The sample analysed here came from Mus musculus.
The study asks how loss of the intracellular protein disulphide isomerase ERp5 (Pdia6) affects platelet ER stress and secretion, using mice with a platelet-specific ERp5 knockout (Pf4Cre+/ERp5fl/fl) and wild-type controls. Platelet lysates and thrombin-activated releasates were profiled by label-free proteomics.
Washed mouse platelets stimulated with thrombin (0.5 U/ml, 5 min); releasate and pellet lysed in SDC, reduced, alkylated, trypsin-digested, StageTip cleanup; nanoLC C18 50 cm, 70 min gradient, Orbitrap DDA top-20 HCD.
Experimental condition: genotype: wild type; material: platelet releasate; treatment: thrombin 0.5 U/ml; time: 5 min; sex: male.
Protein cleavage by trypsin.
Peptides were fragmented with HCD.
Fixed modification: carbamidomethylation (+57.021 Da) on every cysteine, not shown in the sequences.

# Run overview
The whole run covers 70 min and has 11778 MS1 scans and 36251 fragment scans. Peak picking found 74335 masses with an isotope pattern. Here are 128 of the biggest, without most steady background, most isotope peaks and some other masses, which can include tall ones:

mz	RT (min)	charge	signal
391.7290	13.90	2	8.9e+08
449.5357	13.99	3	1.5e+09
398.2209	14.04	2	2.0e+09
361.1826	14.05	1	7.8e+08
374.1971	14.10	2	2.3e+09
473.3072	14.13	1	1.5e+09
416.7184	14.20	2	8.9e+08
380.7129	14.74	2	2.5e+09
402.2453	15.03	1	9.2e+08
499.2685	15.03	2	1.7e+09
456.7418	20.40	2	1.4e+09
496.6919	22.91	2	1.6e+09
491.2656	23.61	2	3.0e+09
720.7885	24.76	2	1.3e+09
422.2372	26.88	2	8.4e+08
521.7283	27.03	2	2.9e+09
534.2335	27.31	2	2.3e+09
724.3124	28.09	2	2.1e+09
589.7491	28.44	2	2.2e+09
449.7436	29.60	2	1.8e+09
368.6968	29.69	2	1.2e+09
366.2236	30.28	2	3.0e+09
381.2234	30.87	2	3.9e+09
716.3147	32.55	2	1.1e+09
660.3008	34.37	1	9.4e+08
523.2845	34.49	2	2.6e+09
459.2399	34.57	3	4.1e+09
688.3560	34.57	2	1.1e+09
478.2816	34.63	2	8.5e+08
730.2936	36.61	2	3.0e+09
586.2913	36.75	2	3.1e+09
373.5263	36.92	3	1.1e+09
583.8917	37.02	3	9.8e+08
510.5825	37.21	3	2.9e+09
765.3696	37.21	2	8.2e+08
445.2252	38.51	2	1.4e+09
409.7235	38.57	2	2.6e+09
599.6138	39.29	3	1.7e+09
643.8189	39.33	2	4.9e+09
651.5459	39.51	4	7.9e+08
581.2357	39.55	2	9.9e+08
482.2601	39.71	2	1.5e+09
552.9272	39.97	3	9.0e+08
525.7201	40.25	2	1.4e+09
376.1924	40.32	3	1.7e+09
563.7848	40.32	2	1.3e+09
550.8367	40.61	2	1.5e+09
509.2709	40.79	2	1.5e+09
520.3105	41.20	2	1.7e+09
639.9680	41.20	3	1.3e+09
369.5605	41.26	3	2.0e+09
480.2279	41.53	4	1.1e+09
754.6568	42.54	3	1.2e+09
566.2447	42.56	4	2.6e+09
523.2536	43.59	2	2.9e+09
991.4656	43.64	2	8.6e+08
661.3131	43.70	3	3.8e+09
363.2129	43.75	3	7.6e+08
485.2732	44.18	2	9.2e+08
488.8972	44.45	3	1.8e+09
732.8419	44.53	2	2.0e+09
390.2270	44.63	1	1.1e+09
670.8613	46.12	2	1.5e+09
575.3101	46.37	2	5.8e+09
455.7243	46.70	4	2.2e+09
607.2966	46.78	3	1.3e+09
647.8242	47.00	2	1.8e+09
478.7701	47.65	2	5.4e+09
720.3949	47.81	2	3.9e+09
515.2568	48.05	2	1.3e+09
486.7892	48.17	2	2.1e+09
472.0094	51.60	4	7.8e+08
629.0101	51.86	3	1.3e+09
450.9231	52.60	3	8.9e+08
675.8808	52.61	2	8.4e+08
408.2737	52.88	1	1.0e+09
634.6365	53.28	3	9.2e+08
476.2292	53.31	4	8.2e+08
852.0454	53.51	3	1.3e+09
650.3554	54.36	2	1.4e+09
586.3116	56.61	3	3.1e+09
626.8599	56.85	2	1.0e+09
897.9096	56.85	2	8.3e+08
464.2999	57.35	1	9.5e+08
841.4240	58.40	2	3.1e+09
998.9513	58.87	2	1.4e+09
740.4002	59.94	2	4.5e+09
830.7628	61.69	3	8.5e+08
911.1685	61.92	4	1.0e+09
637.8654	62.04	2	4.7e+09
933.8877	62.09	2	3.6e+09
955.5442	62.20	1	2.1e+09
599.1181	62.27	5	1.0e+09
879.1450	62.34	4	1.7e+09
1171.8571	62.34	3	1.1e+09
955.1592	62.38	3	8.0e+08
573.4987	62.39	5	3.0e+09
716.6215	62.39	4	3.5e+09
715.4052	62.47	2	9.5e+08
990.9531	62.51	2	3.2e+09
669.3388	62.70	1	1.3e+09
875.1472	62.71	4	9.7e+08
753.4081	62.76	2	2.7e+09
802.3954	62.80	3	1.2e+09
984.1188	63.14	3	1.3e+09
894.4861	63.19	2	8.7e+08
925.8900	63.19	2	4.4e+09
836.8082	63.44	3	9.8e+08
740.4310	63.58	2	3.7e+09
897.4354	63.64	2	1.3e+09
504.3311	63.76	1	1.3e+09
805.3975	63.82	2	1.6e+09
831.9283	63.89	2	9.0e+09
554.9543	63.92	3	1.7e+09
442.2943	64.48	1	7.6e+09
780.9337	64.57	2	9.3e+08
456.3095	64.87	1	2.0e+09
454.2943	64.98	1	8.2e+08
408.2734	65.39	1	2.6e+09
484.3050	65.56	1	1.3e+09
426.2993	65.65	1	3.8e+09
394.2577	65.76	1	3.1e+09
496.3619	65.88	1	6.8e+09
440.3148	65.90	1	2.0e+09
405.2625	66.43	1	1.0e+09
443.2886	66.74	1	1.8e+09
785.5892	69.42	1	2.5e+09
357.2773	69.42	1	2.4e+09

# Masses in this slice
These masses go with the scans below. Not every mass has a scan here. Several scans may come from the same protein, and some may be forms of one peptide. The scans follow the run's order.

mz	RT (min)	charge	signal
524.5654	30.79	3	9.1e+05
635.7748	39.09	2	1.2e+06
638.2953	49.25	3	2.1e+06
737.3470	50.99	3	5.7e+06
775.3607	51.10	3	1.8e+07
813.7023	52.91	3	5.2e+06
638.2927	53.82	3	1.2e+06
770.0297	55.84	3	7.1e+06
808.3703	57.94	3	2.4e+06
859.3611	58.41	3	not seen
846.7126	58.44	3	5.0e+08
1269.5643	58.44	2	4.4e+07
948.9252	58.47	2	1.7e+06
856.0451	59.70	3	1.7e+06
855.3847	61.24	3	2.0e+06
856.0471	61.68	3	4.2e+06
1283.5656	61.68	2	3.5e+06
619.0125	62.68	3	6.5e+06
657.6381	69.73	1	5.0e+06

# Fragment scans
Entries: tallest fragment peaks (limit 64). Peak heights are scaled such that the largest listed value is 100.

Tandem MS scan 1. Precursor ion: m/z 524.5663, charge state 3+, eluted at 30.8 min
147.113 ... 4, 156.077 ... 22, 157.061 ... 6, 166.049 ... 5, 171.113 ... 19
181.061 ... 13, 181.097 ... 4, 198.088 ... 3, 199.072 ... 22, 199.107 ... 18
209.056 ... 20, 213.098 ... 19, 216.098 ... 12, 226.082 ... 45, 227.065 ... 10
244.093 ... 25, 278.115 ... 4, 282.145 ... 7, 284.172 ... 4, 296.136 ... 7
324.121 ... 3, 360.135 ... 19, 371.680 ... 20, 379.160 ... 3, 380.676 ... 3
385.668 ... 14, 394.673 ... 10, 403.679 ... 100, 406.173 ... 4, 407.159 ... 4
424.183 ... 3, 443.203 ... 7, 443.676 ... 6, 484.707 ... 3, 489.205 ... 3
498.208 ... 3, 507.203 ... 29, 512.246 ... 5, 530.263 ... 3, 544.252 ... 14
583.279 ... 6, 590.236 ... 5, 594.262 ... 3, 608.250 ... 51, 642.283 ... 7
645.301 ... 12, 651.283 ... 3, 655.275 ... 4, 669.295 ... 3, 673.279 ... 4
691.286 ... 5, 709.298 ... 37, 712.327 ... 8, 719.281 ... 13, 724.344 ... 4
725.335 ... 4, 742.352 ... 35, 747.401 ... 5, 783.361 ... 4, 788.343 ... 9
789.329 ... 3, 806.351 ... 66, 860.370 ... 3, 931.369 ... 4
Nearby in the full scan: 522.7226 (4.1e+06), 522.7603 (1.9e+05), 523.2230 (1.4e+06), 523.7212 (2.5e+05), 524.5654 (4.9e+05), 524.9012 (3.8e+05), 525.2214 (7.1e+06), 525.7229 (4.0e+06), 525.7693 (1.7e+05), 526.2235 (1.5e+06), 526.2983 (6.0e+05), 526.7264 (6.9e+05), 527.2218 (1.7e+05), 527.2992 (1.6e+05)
Call: ERPEAEAM(+15.99)CTSFK (possible)
Peak annotations: 147.113 = y(1), 512.246 = b(4), 583.279 = b(5), 642.283 = y(5), 712.327 = b(6), 783.361 = b(7), 789.329 = y(6), 860.370 = y(7)

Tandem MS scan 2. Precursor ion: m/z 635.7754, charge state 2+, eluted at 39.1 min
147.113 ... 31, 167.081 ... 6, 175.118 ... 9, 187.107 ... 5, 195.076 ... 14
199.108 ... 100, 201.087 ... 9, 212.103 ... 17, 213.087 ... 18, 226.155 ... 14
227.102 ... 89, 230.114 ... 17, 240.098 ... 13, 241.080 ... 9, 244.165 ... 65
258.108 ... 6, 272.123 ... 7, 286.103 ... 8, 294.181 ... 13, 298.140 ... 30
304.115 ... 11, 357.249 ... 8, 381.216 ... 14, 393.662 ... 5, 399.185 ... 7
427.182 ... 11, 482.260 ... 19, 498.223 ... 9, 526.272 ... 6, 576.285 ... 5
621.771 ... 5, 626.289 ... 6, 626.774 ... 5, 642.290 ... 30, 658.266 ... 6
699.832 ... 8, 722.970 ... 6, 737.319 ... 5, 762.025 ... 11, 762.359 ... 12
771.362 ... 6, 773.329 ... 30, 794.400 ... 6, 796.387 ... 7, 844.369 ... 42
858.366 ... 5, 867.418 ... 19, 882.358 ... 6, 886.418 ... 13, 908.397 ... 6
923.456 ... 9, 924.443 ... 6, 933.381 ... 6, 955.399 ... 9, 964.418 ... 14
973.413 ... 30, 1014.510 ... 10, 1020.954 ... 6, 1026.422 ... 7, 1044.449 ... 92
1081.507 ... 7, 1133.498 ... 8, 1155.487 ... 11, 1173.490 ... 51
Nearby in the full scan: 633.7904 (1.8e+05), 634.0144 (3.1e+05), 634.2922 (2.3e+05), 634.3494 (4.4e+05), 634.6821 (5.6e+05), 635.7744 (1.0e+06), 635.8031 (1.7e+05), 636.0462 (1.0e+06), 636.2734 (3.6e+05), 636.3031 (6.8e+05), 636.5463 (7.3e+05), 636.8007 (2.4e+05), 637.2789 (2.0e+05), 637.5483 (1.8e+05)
Call: PEAEAMCTSFK (confident)
Peak annotations: 147.113 = y(1), 199.108 = a(2), 201.087 = EA internal, 227.102 = b(2), 272.123 = AEA internal, 294.181 = y(2), 298.140 = b(3), 381.216 = y(3), 399.185 = a(4), 427.182 = b(4), 482.260 = y(4), 498.223 = b(5), 626.774 = parent-H2O^2+, 642.290 = y(5), 773.329 = y(6), 844.369 = y(7), 955.399 = y(8)-H2O, 973.413 = y(8), 1044.449 = y(9), 1155.487 = y(10)-H2O, 1173.490 = y(10)

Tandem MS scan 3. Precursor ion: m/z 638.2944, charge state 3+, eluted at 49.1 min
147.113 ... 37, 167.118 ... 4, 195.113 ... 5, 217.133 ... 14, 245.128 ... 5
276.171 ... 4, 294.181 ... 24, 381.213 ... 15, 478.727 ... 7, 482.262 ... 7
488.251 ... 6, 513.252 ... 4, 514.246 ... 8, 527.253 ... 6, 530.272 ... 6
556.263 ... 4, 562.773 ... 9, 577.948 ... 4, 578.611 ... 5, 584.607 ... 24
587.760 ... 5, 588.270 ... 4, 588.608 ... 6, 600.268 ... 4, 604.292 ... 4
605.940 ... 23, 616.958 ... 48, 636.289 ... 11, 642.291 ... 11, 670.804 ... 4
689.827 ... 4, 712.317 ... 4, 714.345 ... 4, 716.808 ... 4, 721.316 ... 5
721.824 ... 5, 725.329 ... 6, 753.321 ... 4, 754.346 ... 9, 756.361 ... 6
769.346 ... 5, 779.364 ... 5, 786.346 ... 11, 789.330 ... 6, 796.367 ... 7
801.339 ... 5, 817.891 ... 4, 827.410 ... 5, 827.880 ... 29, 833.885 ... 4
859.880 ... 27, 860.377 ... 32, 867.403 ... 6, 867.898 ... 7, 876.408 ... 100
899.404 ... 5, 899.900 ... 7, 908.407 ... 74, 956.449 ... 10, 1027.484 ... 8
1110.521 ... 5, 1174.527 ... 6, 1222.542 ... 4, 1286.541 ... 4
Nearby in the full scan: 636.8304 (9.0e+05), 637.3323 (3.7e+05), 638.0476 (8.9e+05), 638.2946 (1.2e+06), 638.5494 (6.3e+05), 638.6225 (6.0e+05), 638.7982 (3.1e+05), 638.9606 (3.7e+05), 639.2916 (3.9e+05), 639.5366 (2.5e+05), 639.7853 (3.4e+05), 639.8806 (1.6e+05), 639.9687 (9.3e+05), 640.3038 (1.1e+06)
Compared with scan 2, this peptide measures about 642.33 Da heavier. Recurring here: scan 2's y(1), y(2), y(3), y(4) and y(5).
Call: PPFERPEAEAM(+15.99)CTSFK (probable)
Peak annotations: 147.113 = y(1), 167.118 = a(2), 195.113 = b(2), 217.133 = PF-CO internal, 245.128 = PF internal, 276.171 = y(2)-H2O, 294.181 = y(2), 381.213 = y(3), 482.262 = y(4), 527.253 = b(9)^2+, 530.272 = PFER internal, 562.773 = b(10)^2+, 605.940 = y(15)^3+, 616.958 = parent-CH4SO^3+, 636.289 = b(11)^2+, 642.291 = y(5), 689.827 = y(12)-CH4SO^2+, 721.824 = y(12)^2+, 725.329 = y(6)-CH4SO, 754.346 = y(13)-CH4SO^2+, 786.346 = y(13)^2+, 789.330 = y(6), 796.367 = y(7)-CH4SO, 801.339 = b(14)-H2O^2+, 827.880 = y(14)-CH4SO^2+, 859.880 = y(14)^2+, 860.377 = y(14)^2+ isotope, 876.408 = y(15)-CH4SO^2+, 899.404 = y(15)-H2O^2+, 899.900 = y(15)-NH3^2+, 908.407 = y(15)^2+, 1222.542 = y(11)-CH4SO, 1286.541 = y(11)

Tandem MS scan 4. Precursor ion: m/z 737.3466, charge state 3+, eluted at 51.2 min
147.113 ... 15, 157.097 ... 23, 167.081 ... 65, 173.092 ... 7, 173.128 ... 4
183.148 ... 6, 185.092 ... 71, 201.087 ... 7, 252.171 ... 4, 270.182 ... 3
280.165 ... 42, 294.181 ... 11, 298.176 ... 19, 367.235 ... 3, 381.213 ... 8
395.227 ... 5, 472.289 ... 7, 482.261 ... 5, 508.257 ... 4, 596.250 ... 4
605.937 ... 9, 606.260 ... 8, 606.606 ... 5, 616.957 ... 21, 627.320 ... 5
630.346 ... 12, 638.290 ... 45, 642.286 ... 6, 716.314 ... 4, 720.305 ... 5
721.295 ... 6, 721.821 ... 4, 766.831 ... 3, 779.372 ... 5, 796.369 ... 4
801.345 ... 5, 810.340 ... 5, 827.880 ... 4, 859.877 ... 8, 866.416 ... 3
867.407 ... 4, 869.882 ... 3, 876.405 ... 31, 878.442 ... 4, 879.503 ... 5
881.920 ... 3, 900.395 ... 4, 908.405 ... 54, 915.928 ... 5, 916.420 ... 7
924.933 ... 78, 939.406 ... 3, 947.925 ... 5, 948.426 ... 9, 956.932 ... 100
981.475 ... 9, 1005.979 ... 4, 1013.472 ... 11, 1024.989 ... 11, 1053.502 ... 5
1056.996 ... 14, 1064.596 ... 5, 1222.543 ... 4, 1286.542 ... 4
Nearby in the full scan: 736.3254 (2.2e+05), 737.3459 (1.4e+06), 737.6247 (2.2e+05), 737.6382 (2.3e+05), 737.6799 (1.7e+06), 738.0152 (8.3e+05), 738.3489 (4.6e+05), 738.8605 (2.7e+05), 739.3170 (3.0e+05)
Compared with scan 3, this peptide measures about 297.16 Da heavier. Recurring here: that scan's y(2), y(3), y(4), y(5), y(11), y(12)^2+, y(14)^2+ and y(15)^2+.
Call: PSLPPFERPEAEAM(+15.99)CTSFK (probable)
Peak annotations: 147.113 = y(1), 157.097 = a(2), 167.081 = b(2)-H2O, 173.092 = EA-CO internal, 185.092 = b(2), 201.087 = EA internal, 270.182 = a(3), 280.165 = b(3)-H2O, 294.181 = y(2), 298.176 = b(3), 367.235 = a(4), 381.213 = y(3), 395.227 = b(4), 482.261 = y(4), 627.320 = PPFER internal, 638.290 = y(16)^3+, 642.286 = y(5), 721.821 = y(12)^2+, 796.369 = y(7)-CH4SO, 827.880 = y(14)-CH4SO^2+, 859.877 = y(14)^2+, 876.405 = y(15)-CH4SO^2+, 908.405 = y(15)^2+, 924.933 = y(16)-CH4SO^2+, 947.925 = y(16)-H2O^2+, 948.426 = y(16)-NH3^2+, 956.932 = y(16)^2+, 981.475 = y(17)-CH4SO^2+, 1013.472 = y(17)^2+, 1024.989 = y(18)-CH4SO^2+, 1056.996 = y(18)^2+, 1222.543 = y(11)-CH4SO, 1286.542 = y(11)

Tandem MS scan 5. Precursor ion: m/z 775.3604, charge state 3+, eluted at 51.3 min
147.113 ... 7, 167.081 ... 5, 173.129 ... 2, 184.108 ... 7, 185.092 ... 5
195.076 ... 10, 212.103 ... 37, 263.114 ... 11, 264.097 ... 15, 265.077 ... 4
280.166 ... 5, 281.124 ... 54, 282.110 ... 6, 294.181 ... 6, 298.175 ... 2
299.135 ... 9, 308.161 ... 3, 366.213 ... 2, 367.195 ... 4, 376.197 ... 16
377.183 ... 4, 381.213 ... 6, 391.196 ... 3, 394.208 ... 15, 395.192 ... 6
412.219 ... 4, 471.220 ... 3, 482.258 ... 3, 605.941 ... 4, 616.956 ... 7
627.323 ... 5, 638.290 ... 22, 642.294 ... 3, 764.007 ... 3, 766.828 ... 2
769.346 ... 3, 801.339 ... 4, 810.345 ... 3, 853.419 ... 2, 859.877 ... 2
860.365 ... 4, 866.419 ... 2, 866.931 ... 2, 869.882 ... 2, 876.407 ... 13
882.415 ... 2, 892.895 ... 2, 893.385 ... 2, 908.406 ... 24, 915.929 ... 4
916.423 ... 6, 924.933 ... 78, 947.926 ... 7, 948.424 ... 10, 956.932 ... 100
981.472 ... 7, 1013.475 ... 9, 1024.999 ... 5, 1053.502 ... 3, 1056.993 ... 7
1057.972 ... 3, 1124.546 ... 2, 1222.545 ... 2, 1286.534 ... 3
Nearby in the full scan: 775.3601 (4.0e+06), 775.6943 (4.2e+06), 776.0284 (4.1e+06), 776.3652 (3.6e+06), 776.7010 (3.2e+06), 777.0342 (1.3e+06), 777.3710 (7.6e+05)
Relative to scan 4, this peptide measures about 114.04 Da heavier. The peaks in common include scan 4's y(4), y(5), y(11), y(14)^2+, y(15)^2+, y(16)^2+, y(17)^2+ and y(18)^2+. Shifted by that mass: scan 4's b(2) to 299.135 (b(3) here), b(3) to 412.219 (b(4) here).
Call: NPSLPPFERPEAEAM(+15.99)CTSFK (confident)
Peak annotations: 147.113 = y(1), 167.081 = PS-H2O internal, 184.108 = a(2), 185.092 = PS internal, 195.076 = b(2)-NH3, 212.103 = b(2), 280.166 = PSL-H2O internal, 281.124 = b(3)-H2O, 282.110 = b(3)-NH3, 294.181 = y(2), 298.175 = PSL internal, 299.135 = b(3), 381.213 = y(3), 394.208 = b(4)-H2O, 395.192 = b(4)-NH3, 412.219 = b(4), 482.258 = y(4), 627.323 = PPFER internal, 642.294 = y(5), 859.877 = y(14)^2+, 860.365 = y(7), 876.407 = y(15)-CH4SO^2+, 908.406 = y(15)^2+, 924.933 = y(16)-CH4SO^2+, 947.926 = y(16)-H2O^2+, 948.424 = y(16)-NH3^2+, 956.932 = y(16)^2+, 981.472 = y(17)-CH4SO^2+, 1013.475 = y(17)^2+, 1056.993 = y(18)^2+, 1222.545 = y(11)-CH4SO, 1286.534 = y(11)

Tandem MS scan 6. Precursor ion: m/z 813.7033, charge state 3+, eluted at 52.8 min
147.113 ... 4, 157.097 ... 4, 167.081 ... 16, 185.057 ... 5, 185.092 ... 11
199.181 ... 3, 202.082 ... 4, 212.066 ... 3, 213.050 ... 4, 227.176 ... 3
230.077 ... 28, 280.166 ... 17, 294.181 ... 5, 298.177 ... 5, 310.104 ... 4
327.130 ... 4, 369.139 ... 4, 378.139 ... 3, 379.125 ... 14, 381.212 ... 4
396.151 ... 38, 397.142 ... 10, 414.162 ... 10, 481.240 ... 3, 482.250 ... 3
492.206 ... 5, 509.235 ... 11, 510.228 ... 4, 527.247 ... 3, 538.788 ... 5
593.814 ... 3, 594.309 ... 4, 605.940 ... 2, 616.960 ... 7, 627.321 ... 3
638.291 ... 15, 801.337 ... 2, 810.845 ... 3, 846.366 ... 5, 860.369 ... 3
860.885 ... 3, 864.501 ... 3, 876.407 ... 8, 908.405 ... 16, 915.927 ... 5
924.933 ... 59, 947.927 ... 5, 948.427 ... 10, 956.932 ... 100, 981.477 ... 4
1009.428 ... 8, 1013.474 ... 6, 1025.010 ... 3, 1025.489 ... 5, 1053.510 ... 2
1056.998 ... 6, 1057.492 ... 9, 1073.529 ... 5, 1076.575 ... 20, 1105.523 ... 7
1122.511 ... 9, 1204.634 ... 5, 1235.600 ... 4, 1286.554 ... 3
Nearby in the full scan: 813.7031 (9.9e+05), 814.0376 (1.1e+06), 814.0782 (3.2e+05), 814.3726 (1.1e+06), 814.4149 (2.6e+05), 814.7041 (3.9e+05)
Compared with scan 5, this peptide measures about 115.03 Da heavier. The peaks in common include that scan's y(1), y(2), y(3), y(7), y(15)^2+, y(16)^2+, y(17)^2+ and y(18)^2+. Moved by the same mass: that scan's b(2) to 327.130 (b(3) here), b(3) to 414.162 (b(4) here), b(4) to 527.247 (b(5) here).
Call: DNPSLPPFERPEAEAM(+15.99)CTSFK (confident)
Peak annotations: 147.113 = y(1), 157.097 = PS-CO internal, 167.081 = PS-H2O internal, 185.092 = PS internal, 202.082 = a(2), 212.066 = b(2)-H2O, 213.050 = b(2)-NH3, 230.077 = b(2), 280.166 = PSL-H2O internal, 294.181 = y(2), 298.177 = PSL internal, 310.104 = b(3)-NH3, 327.130 = b(3), 381.212 = y(3), 396.151 = b(4)-H2O, 414.162 = b(4), 509.235 = b(5)-H2O, 527.247 = b(5), 627.321 = PPFER internal, 860.369 = y(7), 876.407 = y(15)-CH4SO^2+, 908.405 = y(15)^2+, 924.933 = y(16)-CH4SO^2+, 947.927 = y(16)-H2O^2+, 948.427 = y(16)-NH3^2+, 956.932 = y(16)^2+, 981.477 = y(17)-CH4SO^2+, 1013.474 = y(17)^2+, 1056.998 = y(18)^2+, 1057.492 = y(18)^2+ isotope, 1105.523 = y(19)^2+

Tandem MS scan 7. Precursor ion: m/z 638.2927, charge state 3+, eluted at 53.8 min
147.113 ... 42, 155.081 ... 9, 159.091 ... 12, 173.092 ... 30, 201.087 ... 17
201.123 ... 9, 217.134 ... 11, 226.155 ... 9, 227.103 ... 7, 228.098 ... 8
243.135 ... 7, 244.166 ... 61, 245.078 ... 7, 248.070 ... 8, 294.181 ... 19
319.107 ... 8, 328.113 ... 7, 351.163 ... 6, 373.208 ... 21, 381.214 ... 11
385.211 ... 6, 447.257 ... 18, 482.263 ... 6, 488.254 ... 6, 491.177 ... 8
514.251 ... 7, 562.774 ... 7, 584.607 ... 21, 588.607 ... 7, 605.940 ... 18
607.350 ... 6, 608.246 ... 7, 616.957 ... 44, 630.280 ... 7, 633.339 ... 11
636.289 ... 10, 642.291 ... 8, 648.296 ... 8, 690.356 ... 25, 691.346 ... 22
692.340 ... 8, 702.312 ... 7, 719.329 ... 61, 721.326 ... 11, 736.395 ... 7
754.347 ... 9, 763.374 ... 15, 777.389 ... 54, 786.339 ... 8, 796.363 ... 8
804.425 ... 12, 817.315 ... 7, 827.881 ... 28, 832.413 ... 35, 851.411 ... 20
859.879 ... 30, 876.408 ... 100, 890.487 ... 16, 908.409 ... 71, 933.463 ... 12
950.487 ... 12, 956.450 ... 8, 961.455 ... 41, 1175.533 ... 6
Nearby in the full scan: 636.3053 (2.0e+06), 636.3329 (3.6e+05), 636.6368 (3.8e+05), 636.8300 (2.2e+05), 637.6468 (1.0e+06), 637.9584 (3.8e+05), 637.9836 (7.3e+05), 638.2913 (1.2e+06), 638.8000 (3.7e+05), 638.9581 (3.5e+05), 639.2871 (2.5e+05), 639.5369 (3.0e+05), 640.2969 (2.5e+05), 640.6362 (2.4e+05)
The same precursor as scan 3, but 5 min later. Recurring here: scan 3's y(2), y(3), y(4), y(5), y(13)^2+, y(14)^2+, y(15)^2+ and y(15)^3+.
Call: PPFERPEAEAM(+15.99)CTSFK (confident)
Peak annotations: 147.113 = y(1), 294.181 = y(2), 381.214 = y(3), 482.263 = y(4), 562.774 = b(10)^2+, 605.940 = y(15)^3+, 616.957 = parent-CH4SO^3+, 636.289 = b(11)^2+, 642.291 = y(5), 754.347 = y(13)-CH4SO^2+, 786.339 = y(13)^2+, 796.363 = y(7)-CH4SO, 827.881 = y(14)-CH4SO^2+, 859.879 = y(14)^2+, 876.408 = y(15)-CH4SO^2+, 908.409 = y(15)^2+

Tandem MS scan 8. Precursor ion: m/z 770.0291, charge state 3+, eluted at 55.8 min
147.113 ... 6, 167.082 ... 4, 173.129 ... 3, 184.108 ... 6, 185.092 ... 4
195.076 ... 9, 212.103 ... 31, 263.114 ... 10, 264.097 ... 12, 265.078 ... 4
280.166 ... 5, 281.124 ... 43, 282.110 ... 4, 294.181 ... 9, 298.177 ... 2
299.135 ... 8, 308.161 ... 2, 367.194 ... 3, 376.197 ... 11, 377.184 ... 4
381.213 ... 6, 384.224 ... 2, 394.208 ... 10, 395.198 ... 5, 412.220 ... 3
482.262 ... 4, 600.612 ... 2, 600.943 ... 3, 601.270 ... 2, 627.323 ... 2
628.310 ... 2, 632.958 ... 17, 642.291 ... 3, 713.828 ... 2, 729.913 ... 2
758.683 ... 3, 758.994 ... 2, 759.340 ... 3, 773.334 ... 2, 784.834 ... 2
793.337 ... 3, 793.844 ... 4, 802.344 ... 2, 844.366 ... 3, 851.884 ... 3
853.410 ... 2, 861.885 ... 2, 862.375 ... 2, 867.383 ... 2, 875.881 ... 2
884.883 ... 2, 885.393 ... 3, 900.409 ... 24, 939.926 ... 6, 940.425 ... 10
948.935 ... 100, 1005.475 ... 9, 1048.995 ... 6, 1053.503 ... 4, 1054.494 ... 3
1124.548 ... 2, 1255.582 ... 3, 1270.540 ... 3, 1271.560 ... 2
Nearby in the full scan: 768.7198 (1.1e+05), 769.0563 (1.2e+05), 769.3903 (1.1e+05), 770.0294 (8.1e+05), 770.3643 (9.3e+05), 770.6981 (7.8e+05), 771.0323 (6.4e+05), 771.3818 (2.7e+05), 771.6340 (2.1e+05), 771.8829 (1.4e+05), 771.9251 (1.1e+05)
Against scan 5, this peptide measures about 15.99 Da lighter. The peaks in common include scan 5's b(2), b(3), b(4), y(1), y(2), y(3), y(4) and y(5). Shifted by that mass, divided by the ion's charge: scan 5's y(7) to 844.366, y(11) to 1270.540, y(14)^2+ to 851.884, y(15)^2+ to 900.409, y(16)^2+ to 948.935.
Call: NPSLPPFERPEAEAMCTSFK (confident)
Peak annotations: 147.113 = y(1), 167.082 = PS-H2O internal, 184.108 = a(2), 185.092 = PS internal, 195.076 = b(2)-NH3, 212.103 = b(2), 280.166 = PSL-H2O internal, 281.124 = b(3)-H2O, 282.110 = b(3)-NH3, 294.181 = y(2), 298.177 = PSL internal, 299.135 = b(3), 381.213 = y(3), 384.224 = a(4), 394.208 = b(4)-H2O, 412.220 = b(4), 482.262 = y(4), 627.323 = PPFER internal, 642.291 = y(5), 713.828 = y(12)^2+, 773.334 = y(6), 844.366 = y(7), 851.884 = y(14)^2+, 900.409 = y(15)^2+, 939.926 = y(16)-H2O^2+, 940.425 = y(16)-NH3^2+, 948.935 = y(16)^2+, 1005.475 = y(17)^2+, 1048.995 = y(18)^2+, 1270.540 = y(11)

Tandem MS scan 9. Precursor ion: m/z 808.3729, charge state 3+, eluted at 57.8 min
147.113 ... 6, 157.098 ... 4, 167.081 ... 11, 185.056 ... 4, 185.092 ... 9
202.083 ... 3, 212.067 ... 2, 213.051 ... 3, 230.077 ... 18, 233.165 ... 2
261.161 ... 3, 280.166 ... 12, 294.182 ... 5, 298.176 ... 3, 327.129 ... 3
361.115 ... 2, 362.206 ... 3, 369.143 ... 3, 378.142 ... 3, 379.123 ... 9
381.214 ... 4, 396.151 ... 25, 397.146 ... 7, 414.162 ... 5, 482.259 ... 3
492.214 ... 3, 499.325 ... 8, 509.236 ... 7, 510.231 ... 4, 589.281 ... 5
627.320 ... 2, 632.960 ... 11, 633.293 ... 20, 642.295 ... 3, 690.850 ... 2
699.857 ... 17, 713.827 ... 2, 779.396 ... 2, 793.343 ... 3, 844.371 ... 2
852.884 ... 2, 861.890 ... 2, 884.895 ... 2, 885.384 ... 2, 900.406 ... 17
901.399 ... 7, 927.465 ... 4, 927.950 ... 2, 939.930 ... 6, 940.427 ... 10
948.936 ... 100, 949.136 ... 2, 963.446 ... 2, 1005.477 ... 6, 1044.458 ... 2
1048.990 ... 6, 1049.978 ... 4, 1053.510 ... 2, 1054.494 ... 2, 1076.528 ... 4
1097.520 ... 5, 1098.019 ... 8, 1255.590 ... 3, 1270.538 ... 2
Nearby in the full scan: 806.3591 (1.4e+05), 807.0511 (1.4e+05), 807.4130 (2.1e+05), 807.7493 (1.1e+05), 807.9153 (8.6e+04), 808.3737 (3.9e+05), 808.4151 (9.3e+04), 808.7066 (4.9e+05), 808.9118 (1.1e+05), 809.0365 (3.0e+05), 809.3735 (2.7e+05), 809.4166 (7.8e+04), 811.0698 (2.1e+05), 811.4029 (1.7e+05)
Relative to scan 6, the neutral mass is about 15.99 Da lighter. Recurring here: that scan's b(2), b(3), b(4), y(1), y(2) and y(3). Moved by the same mass, divided by the ion's charge: that scan's y(7) to 844.371, y(15)^2+ to 900.406, y(16)^2+ to 948.936, y(17)^2+ to 1005.477, y(18)^2+ to 1048.990.
Call: DNPSLPPFERPEAEAMCTSFK (confident)
Peak annotations: 147.113 = y(1), 157.098 = PS-CO internal, 167.081 = PS-H2O internal, 185.092 = PS internal, 202.083 = a(2), 212.067 = b(2)-H2O, 213.051 = b(2)-NH3, 230.077 = b(2), 280.166 = PSL-H2O internal, 294.182 = y(2), 298.176 = PSL internal, 327.129 = b(3), 381.214 = y(3), 396.151 = b(4)-H2O, 414.162 = b(4), 482.259 = y(4), 509.236 = b(5)-H2O, 642.295 = y(5), 713.827 = y(12)^2+, 844.371 = y(7), 900.406 = y(15)^2+, 939.930 = y(16)-H2O^2+, 940.427 = y(16)-NH3^2+, 948.936 = y(16)^2+, 1005.477 = y(17)^2+, 1044.458 = y(9), 1048.990 = y(18)^2+, 1097.520 = y(19)^2+, 1098.019 = y(19)^2+ isotope, 1270.538 = y(11)

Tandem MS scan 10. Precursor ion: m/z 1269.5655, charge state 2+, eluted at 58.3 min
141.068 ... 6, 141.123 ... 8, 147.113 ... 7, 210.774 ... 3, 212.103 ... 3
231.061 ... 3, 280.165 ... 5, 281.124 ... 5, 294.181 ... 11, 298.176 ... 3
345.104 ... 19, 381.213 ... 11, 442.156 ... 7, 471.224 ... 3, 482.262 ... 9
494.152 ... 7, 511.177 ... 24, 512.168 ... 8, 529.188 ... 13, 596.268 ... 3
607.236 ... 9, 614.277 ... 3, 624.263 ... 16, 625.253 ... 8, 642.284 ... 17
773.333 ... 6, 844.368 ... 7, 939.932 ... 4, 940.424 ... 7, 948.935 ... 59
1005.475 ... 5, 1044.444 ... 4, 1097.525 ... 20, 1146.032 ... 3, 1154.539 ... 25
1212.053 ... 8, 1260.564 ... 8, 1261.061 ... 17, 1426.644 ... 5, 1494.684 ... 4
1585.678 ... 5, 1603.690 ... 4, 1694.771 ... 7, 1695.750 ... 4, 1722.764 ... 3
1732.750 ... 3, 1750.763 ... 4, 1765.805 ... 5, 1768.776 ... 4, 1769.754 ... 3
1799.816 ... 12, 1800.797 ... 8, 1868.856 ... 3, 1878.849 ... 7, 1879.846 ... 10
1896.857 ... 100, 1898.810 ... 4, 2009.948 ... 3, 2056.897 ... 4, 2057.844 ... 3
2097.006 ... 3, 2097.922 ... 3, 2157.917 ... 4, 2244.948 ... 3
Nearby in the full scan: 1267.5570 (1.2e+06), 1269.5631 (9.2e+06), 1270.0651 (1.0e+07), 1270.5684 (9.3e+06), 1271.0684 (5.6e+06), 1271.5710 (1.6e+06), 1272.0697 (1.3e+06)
Compared with scan 9, this peptide measures about 115.02 Da heavier. Recurring here: that scan's y(1), y(2), y(3), y(4), y(7), y(9), y(17)^2+ and y(19)^2+. Moved by the same mass: that scan's b(2) to 345.104 (b(3) here), b(3) to 442.156 (b(4) here), b(4) to 529.188 (b(5) here).
Call: DDNPSLPPFERPEAEAMCTSFK (confident)
Peak annotations: 147.113 = y(1), 212.103 = NP internal, 231.061 = b(2), 280.165 = PSL-H2O internal, 294.181 = y(2), 298.176 = PSL internal, 345.104 = b(3), 381.213 = y(3), 442.156 = b(4), 471.224 = PPFE internal, 482.262 = y(4), 511.177 = b(5)-H2O, 512.168 = b(5)-NH3, 529.188 = b(5), 624.263 = b(6)-H2O, 625.253 = b(6)-NH3, 773.333 = y(6), 844.368 = y(7), 948.935 = b(17)^2+, 1005.475 = y(17)^2+, 1044.444 = y(9), 1097.525 = y(19)^2+, 1146.032 = y(20)-NH3^2+, 1154.539 = y(20)^2+, 1212.053 = y(21)^2+, 1260.564 = parent-H2O^2+, 1261.061 = parent-NH3^2+, 1426.644 = y(12), 1494.684 = b(13), 1694.771 = b(15), 1765.805 = b(16), 1799.816 = y(15), 1868.856 = a(17), 1878.849 = b(17)-H2O, 1879.846 = b(17)-H2O isotope, 1896.857 = b(17), 2009.948 = y(17), 2157.917 = b(19), 2244.948 = b(20)

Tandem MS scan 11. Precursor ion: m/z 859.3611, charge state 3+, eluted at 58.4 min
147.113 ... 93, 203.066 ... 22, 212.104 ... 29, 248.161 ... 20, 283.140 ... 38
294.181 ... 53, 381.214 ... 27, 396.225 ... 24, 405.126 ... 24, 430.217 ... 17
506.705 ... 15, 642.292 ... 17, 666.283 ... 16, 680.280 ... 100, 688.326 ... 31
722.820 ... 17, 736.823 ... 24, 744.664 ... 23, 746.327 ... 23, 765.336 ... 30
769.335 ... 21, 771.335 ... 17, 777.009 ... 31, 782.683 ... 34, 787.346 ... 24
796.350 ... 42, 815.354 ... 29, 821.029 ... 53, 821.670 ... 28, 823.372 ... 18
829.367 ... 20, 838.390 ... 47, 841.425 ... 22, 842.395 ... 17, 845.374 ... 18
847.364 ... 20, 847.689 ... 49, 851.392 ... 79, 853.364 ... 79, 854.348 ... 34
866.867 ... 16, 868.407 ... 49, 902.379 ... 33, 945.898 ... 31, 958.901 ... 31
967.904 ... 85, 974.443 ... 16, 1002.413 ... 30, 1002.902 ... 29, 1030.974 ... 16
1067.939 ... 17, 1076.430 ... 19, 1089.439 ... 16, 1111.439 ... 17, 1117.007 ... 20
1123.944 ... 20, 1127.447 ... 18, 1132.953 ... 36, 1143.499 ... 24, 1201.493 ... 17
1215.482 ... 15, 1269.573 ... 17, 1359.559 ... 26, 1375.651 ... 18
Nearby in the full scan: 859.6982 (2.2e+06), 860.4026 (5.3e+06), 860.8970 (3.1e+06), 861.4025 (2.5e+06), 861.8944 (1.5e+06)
Call: DDNPSLPPFERPEAEAMCTSFK, carrying a calcium ion in place of two protons (+37.947 Da) at an undetermined site (possible)
Peak annotations: 147.113 = y(1), 203.066 = a(2), 294.181 = y(2), 381.214 = y(3), 642.292 = y(5), 744.664 = y(19)^3+, 782.683 = y(20)^3+, 853.364 = parent-H2O^3+, 866.867 = b(15)^2+, 902.379 = b(16)^2+, 958.901 = b(17)-H2O^2+, 967.904 = b(17)^2+, 1089.439 = b(19)-H2O^2+, 1132.953 = b(20)-H2O^2+, 1215.482 = b(21)^2+

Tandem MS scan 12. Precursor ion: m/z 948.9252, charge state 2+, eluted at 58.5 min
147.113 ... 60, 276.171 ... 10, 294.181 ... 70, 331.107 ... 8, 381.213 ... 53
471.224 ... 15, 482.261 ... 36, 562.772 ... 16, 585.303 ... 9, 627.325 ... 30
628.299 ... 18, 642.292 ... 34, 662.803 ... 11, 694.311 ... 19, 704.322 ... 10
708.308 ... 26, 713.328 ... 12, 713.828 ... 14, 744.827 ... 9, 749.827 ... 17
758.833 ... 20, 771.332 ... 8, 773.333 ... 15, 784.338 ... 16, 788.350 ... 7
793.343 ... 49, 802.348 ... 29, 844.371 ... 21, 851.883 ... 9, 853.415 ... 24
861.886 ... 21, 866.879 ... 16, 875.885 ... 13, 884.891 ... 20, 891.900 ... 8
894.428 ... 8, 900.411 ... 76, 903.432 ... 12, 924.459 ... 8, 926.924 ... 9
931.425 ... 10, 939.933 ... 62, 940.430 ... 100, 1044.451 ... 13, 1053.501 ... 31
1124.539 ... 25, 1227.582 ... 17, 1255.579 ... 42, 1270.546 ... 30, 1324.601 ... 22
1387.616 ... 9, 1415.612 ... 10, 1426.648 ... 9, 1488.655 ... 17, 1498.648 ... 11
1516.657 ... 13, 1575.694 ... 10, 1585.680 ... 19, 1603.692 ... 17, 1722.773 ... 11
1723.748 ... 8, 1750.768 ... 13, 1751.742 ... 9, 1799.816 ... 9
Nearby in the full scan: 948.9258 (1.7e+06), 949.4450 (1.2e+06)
Compared with scan 7, this peptide measures about 16.02 Da lighter. The peaks in common include scan 7's b(10)^2+, y(1), y(2), y(3), y(4) and y(5). Moved by the same mass, divided by the ion's charge: that scan's y(14)^2+ to 851.883, y(15)^2+ to 900.411.
Call: PPFERPEAEAMCTSFK (probable)
Peak annotations: 147.113 = y(1), 276.171 = y(2)-H2O, 294.181 = y(2), 381.213 = y(3), 471.224 = b(4), 482.261 = y(4), 562.772 = b(10)^2+, 627.325 = b(5), 628.299 = b(11)^2+, 642.292 = y(5), 708.308 = b(12)^2+, 713.828 = y(12)^2+, 749.827 = b(13)-H2O^2+, 758.833 = b(13)^2+, 773.333 = y(6), 793.343 = b(14)-H2O^2+, 802.348 = b(14)^2+, 844.371 = y(7), 851.883 = y(14)^2+, 853.415 = b(7), 866.879 = b(15)-H2O^2+, 875.885 = b(15)^2+, 891.900 = y(15)-NH3^2+, 900.411 = y(15)^2+, 924.459 = b(8), 939.933 = parent-H2O^2+, 940.430 = parent-NH3^2+, 1044.451 = y(9), 1053.501 = b(9), 1124.539 = b(10), 1227.582 = a(11), 1255.579 = b(11), 1270.546 = y(11), 1387.616 = a(12), 1415.612 = b(12), 1426.648 = y(12), 1488.655 = a(13), 1498.648 = b(13)-H2O, 1516.657 = b(13), 1575.694 = a(14), 1585.680 = b(14)-H2O, 1603.692 = b(14), 1722.773 = a(15), 1750.768 = b(15), 1799.816 = y(15)

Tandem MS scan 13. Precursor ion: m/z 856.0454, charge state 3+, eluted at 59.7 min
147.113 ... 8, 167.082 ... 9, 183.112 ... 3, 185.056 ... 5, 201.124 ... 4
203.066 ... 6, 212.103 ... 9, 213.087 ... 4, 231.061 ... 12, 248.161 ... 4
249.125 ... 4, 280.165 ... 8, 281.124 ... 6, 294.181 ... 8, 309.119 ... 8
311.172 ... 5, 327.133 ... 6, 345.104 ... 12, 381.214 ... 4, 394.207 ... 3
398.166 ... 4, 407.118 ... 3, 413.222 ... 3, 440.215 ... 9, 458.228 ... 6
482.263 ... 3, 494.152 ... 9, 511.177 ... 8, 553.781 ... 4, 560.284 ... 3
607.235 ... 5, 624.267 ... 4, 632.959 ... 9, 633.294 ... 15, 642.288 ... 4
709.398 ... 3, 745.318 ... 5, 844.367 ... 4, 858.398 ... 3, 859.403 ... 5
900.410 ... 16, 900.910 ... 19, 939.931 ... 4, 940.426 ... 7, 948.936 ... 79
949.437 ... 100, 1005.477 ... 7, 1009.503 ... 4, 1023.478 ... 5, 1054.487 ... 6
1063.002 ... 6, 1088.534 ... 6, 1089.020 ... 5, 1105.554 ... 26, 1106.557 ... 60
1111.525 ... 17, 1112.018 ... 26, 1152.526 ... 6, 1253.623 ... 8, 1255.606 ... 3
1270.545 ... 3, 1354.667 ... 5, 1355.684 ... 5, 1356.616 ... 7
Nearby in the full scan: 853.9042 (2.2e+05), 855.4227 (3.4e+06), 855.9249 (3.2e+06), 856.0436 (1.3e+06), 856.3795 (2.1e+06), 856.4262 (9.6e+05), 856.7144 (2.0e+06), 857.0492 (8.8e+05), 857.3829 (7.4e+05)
Against scan 10, the neutral mass is about 28.00 Da heavier. The peaks in common include scan 10's b(2), b(3), y(1), y(2), y(3), y(4), y(7) and y(17)^2+. Shifted by that mass, divided by the ion's charge: that scan's y(19)^2+ to 1111.525.
Call: DDNPS(+27.99)LPPFERPEAEAMCTSFK (probable)
Peak annotations: 147.113 = y(1), 203.066 = a(2), 231.061 = b(2), 294.181 = y(2), 327.133 = DNP internal, 345.104 = b(3), 381.214 = y(3), 440.215 = NPS(+27.99)L internal, 482.263 = y(4), 642.288 = y(5), 844.367 = y(7), 900.410 = y(15)^2+, 900.910 = y(15)^2+ isotope, 939.931 = y(16)-H2O^2+, 940.426 = y(16)-NH3^2+, 948.936 = y(16)^2+, 949.437 = y(16)^2+ isotope, 1005.477 = y(17)^2+, 1054.487 = y(18)-NH3^2+, 1111.525 = y(19)^2+, 1112.018 = y(19)^2+ isotope, 1270.545 = y(11)

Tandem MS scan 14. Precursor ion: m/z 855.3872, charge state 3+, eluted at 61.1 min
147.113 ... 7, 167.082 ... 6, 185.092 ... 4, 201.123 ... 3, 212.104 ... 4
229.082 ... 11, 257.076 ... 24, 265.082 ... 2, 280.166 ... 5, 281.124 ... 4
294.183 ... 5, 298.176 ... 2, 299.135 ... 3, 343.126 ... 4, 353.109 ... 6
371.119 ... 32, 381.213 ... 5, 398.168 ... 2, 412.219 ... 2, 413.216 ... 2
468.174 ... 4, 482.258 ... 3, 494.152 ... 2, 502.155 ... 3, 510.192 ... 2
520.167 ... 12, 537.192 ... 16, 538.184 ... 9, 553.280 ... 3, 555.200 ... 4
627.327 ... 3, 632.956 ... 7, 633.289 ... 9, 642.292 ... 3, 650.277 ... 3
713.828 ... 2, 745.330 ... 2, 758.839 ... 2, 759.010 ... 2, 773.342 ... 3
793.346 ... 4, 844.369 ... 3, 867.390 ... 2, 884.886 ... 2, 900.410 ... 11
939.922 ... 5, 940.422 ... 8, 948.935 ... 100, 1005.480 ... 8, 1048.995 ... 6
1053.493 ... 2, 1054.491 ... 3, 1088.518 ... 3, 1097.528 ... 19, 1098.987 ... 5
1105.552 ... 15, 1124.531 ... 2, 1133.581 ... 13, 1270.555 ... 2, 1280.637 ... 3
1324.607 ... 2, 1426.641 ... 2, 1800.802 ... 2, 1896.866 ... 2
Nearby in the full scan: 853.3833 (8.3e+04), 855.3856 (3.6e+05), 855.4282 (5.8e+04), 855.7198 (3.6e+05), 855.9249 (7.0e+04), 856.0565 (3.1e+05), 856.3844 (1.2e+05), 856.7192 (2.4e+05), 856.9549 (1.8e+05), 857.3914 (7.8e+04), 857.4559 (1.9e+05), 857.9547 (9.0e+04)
Against scan 10, the neutral mass is about 26.02 Da heavier. Recurring here: that scan's y(2), y(3), y(4), y(6), y(7), y(12), y(17)^2+ and y(19)^2+. Moved by the same mass: that scan's b(2) to 257.076, b(3) to 371.119, b(4) to 468.174, b(5) to 555.200.
Call: (+26.02)-DDNPSLPPFERPEAEAMCTSFK (probable)
Peak annotations: 147.113 = y(1), 167.082 = PS-H2O internal, 185.092 = PS internal, 201.123 = SL internal, 212.104 = NP internal, 229.082 = a(2), 257.076 = b(2), 280.166 = PSL-H2O internal, 281.124 = NPS-H2O internal, 294.183 = y(2), 298.176 = PSL internal, 299.135 = NPS internal, 343.126 = a(3), 353.109 = b(3)-H2O, 371.119 = b(3), 381.213 = y(3), 412.219 = NPSL internal, 468.174 = b(4), 482.258 = y(4), 537.192 = b(5)-H2O, 538.184 = b(5)-NH3, 555.200 = b(5), 627.327 = PPFER internal, 642.292 = y(5), 650.277 = b(6)-H2O, 713.828 = y(12)^2+, 773.342 = y(6), 844.369 = y(7), 900.410 = y(15)^2+, 939.922 = y(16)-H2O^2+, 940.422 = y(16)-NH3^2+, 948.935 = y(16)^2+, 1005.480 = y(17)^2+, 1048.995 = y(18)^2+, 1088.518 = y(19)-H2O^2+, 1097.528 = y(19)^2+, 1270.555 = y(11), 1426.641 = y(12), 1896.866 = y(16)

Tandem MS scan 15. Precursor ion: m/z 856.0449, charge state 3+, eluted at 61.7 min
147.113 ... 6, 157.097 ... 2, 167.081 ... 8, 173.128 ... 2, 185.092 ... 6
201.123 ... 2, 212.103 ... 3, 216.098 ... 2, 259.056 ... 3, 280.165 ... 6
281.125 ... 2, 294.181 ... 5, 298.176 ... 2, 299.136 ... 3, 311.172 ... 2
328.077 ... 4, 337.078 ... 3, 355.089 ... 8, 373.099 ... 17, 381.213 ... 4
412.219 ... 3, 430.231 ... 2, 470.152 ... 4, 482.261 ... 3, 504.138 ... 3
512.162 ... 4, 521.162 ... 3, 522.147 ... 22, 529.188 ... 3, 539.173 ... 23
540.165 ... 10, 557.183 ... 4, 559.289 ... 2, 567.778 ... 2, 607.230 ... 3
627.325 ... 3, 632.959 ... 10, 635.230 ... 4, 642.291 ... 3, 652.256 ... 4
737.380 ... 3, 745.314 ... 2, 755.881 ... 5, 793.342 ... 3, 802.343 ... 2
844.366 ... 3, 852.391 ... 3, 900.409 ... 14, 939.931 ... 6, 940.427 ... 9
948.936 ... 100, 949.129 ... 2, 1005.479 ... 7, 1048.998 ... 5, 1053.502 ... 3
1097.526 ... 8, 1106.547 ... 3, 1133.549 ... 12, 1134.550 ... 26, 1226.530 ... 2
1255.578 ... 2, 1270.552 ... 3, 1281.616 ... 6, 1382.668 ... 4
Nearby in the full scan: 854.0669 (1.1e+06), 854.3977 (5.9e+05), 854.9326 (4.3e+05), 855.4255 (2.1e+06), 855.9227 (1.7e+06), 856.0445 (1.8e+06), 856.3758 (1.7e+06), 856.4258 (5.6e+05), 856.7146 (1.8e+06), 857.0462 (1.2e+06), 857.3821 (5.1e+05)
The same precursor as scan 13, but 2 min later. A modification may sit on another residue here, which would move the fragments between the two sites. The peaks in common include that scan's y(3), y(4), y(5), y(7), y(11), y(15)^2+, y(16)^2+ and y(17)^2+.
Call: (+27.99)-DDNPSLPPFERPEAEAMCTSFK (probable)
Peak annotations: 147.113 = y(1), 157.097 = PS-CO internal, 167.081 = PS-H2O internal, 173.128 = SL-CO internal, 185.092 = PS internal, 201.123 = SL internal, 212.103 = NP internal, 259.056 = b(2), 280.165 = PSL-H2O internal, 281.125 = NPS-H2O internal, 294.181 = y(2), 298.176 = PSL internal, 299.136 = NPS internal, 355.089 = b(3)-H2O, 373.099 = b(3), 381.213 = y(3), 412.219 = NPSL internal, 470.152 = b(4), 482.261 = y(4), 529.188 = a(5), 539.173 = b(5)-H2O, 557.183 = b(5), 627.325 = PPFER internal, 642.291 = y(5), 652.256 = b(6)-H2O, 844.366 = y(7), 900.409 = y(15)^2+, 939.931 = y(16)-H2O^2+, 940.427 = y(16)-NH3^2+, 948.936 = y(16)^2+, 1005.479 = y(17)^2+, 1048.998 = y(18)^2+, 1097.526 = y(19)^2+, 1270.552 = y(11)

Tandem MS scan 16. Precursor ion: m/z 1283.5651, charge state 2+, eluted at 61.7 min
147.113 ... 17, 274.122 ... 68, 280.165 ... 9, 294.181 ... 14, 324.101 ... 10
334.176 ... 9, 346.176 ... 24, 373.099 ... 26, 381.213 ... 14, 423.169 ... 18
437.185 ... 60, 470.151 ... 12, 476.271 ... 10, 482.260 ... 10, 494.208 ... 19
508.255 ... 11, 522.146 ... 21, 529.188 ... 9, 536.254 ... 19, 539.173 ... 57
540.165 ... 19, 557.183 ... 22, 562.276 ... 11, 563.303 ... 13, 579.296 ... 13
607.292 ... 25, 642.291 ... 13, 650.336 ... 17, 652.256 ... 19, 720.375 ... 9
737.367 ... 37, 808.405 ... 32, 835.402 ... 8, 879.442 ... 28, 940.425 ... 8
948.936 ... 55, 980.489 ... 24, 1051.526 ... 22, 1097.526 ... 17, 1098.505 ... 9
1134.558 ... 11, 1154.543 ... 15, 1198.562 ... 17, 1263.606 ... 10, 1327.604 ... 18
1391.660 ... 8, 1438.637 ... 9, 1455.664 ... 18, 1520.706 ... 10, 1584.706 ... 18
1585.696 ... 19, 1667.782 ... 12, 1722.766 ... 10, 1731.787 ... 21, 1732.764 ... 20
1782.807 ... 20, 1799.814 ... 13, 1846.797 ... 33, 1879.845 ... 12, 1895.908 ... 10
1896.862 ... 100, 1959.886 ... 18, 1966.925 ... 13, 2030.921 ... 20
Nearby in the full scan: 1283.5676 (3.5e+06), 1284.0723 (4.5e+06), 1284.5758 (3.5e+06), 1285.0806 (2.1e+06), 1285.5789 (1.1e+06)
The same neutral mass as scan 13, at another charge, but 2 min later. A modification may sit on another residue here, which would move the fragments between the two sites. Shared peaks include scan 13's y(1), y(2), y(3), y(4), y(5) and y(16)^2+.
Call: (+27.99)-DDNPSLPPFERPEAEAMCTSFK (probable)
Peak annotations: 147.113 = y(1), 294.181 = y(2), 373.099 = b(3), 381.213 = y(3), 470.151 = b(4), 482.260 = y(4), 529.188 = a(5), 539.173 = b(5)-H2O, 557.183 = b(5), 642.291 = y(5), 652.256 = b(6)-H2O, 940.425 = y(16)-NH3^2+, 948.936 = y(16)^2+, 1097.526 = y(19)^2+, 1154.543 = y(20)^2+, 1722.766 = b(15), 1799.814 = y(15), 1879.845 = y(16)-NH3, 1896.862 = y(16)

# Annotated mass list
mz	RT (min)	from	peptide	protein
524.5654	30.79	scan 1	ERPEAEAM(+15.99)CTSFK (uncertain)	Alb, if the peptide is right
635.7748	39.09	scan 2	PEAEAMCTSFK	Alb
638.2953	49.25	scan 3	PPFERPEAEAM(+15.99)CTSFK	Alb
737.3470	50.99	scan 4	PSLPPFERPEAEAM(+15.99)CTSFK	Alb
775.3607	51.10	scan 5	NPSLPPFERPEAEAM(+15.99)CTSFK	Alb
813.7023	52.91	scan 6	DNPSLPPFERPEAEAM(+15.99)CTSFK	Alb
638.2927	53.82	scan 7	PPFERPEAEAM(+15.99)CTSFK	Alb
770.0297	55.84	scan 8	NPSLPPFERPEAEAMCTSFK	Alb
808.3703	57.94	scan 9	DNPSLPPFERPEAEAMCTSFK	Alb
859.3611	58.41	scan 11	DDNPSLPPFERPEAEAMCTSFK and a calcium ion in place of two protons (+37.947 Da), position not fixed by the fragments (only a guess)	Alb, if the peptide is right
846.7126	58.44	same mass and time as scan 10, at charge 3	DDNPSLPPFERPEAEAMCTSFK	Alb
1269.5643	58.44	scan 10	DDNPSLPPFERPEAEAMCTSFK	Alb
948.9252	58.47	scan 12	PPFERPEAEAMCTSFK	Alb
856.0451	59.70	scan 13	DDNPS(+27.99)LPPFERPEAEAMCTSFK	Alb
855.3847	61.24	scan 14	(+26.02)-DDNPSLPPFERPEAEAMCTSFK	Alb
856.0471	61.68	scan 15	(+27.99)-DDNPSLPPFERPEAEAMCTSFK	Alb
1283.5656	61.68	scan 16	(+27.99)-DDNPSLPPFERPEAEAMCTSFK	Alb
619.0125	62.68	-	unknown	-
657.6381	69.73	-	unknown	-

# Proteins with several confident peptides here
- Scans 2, 3, 4, 5, 6, 7, 8, 9, 10, 12, 13, 14, 15 and 16: 6 peptides of Albumin (Alb, P07724). These scans cover residues 131-152 of its 608 residues. Scans 1 and 11 may belong here too.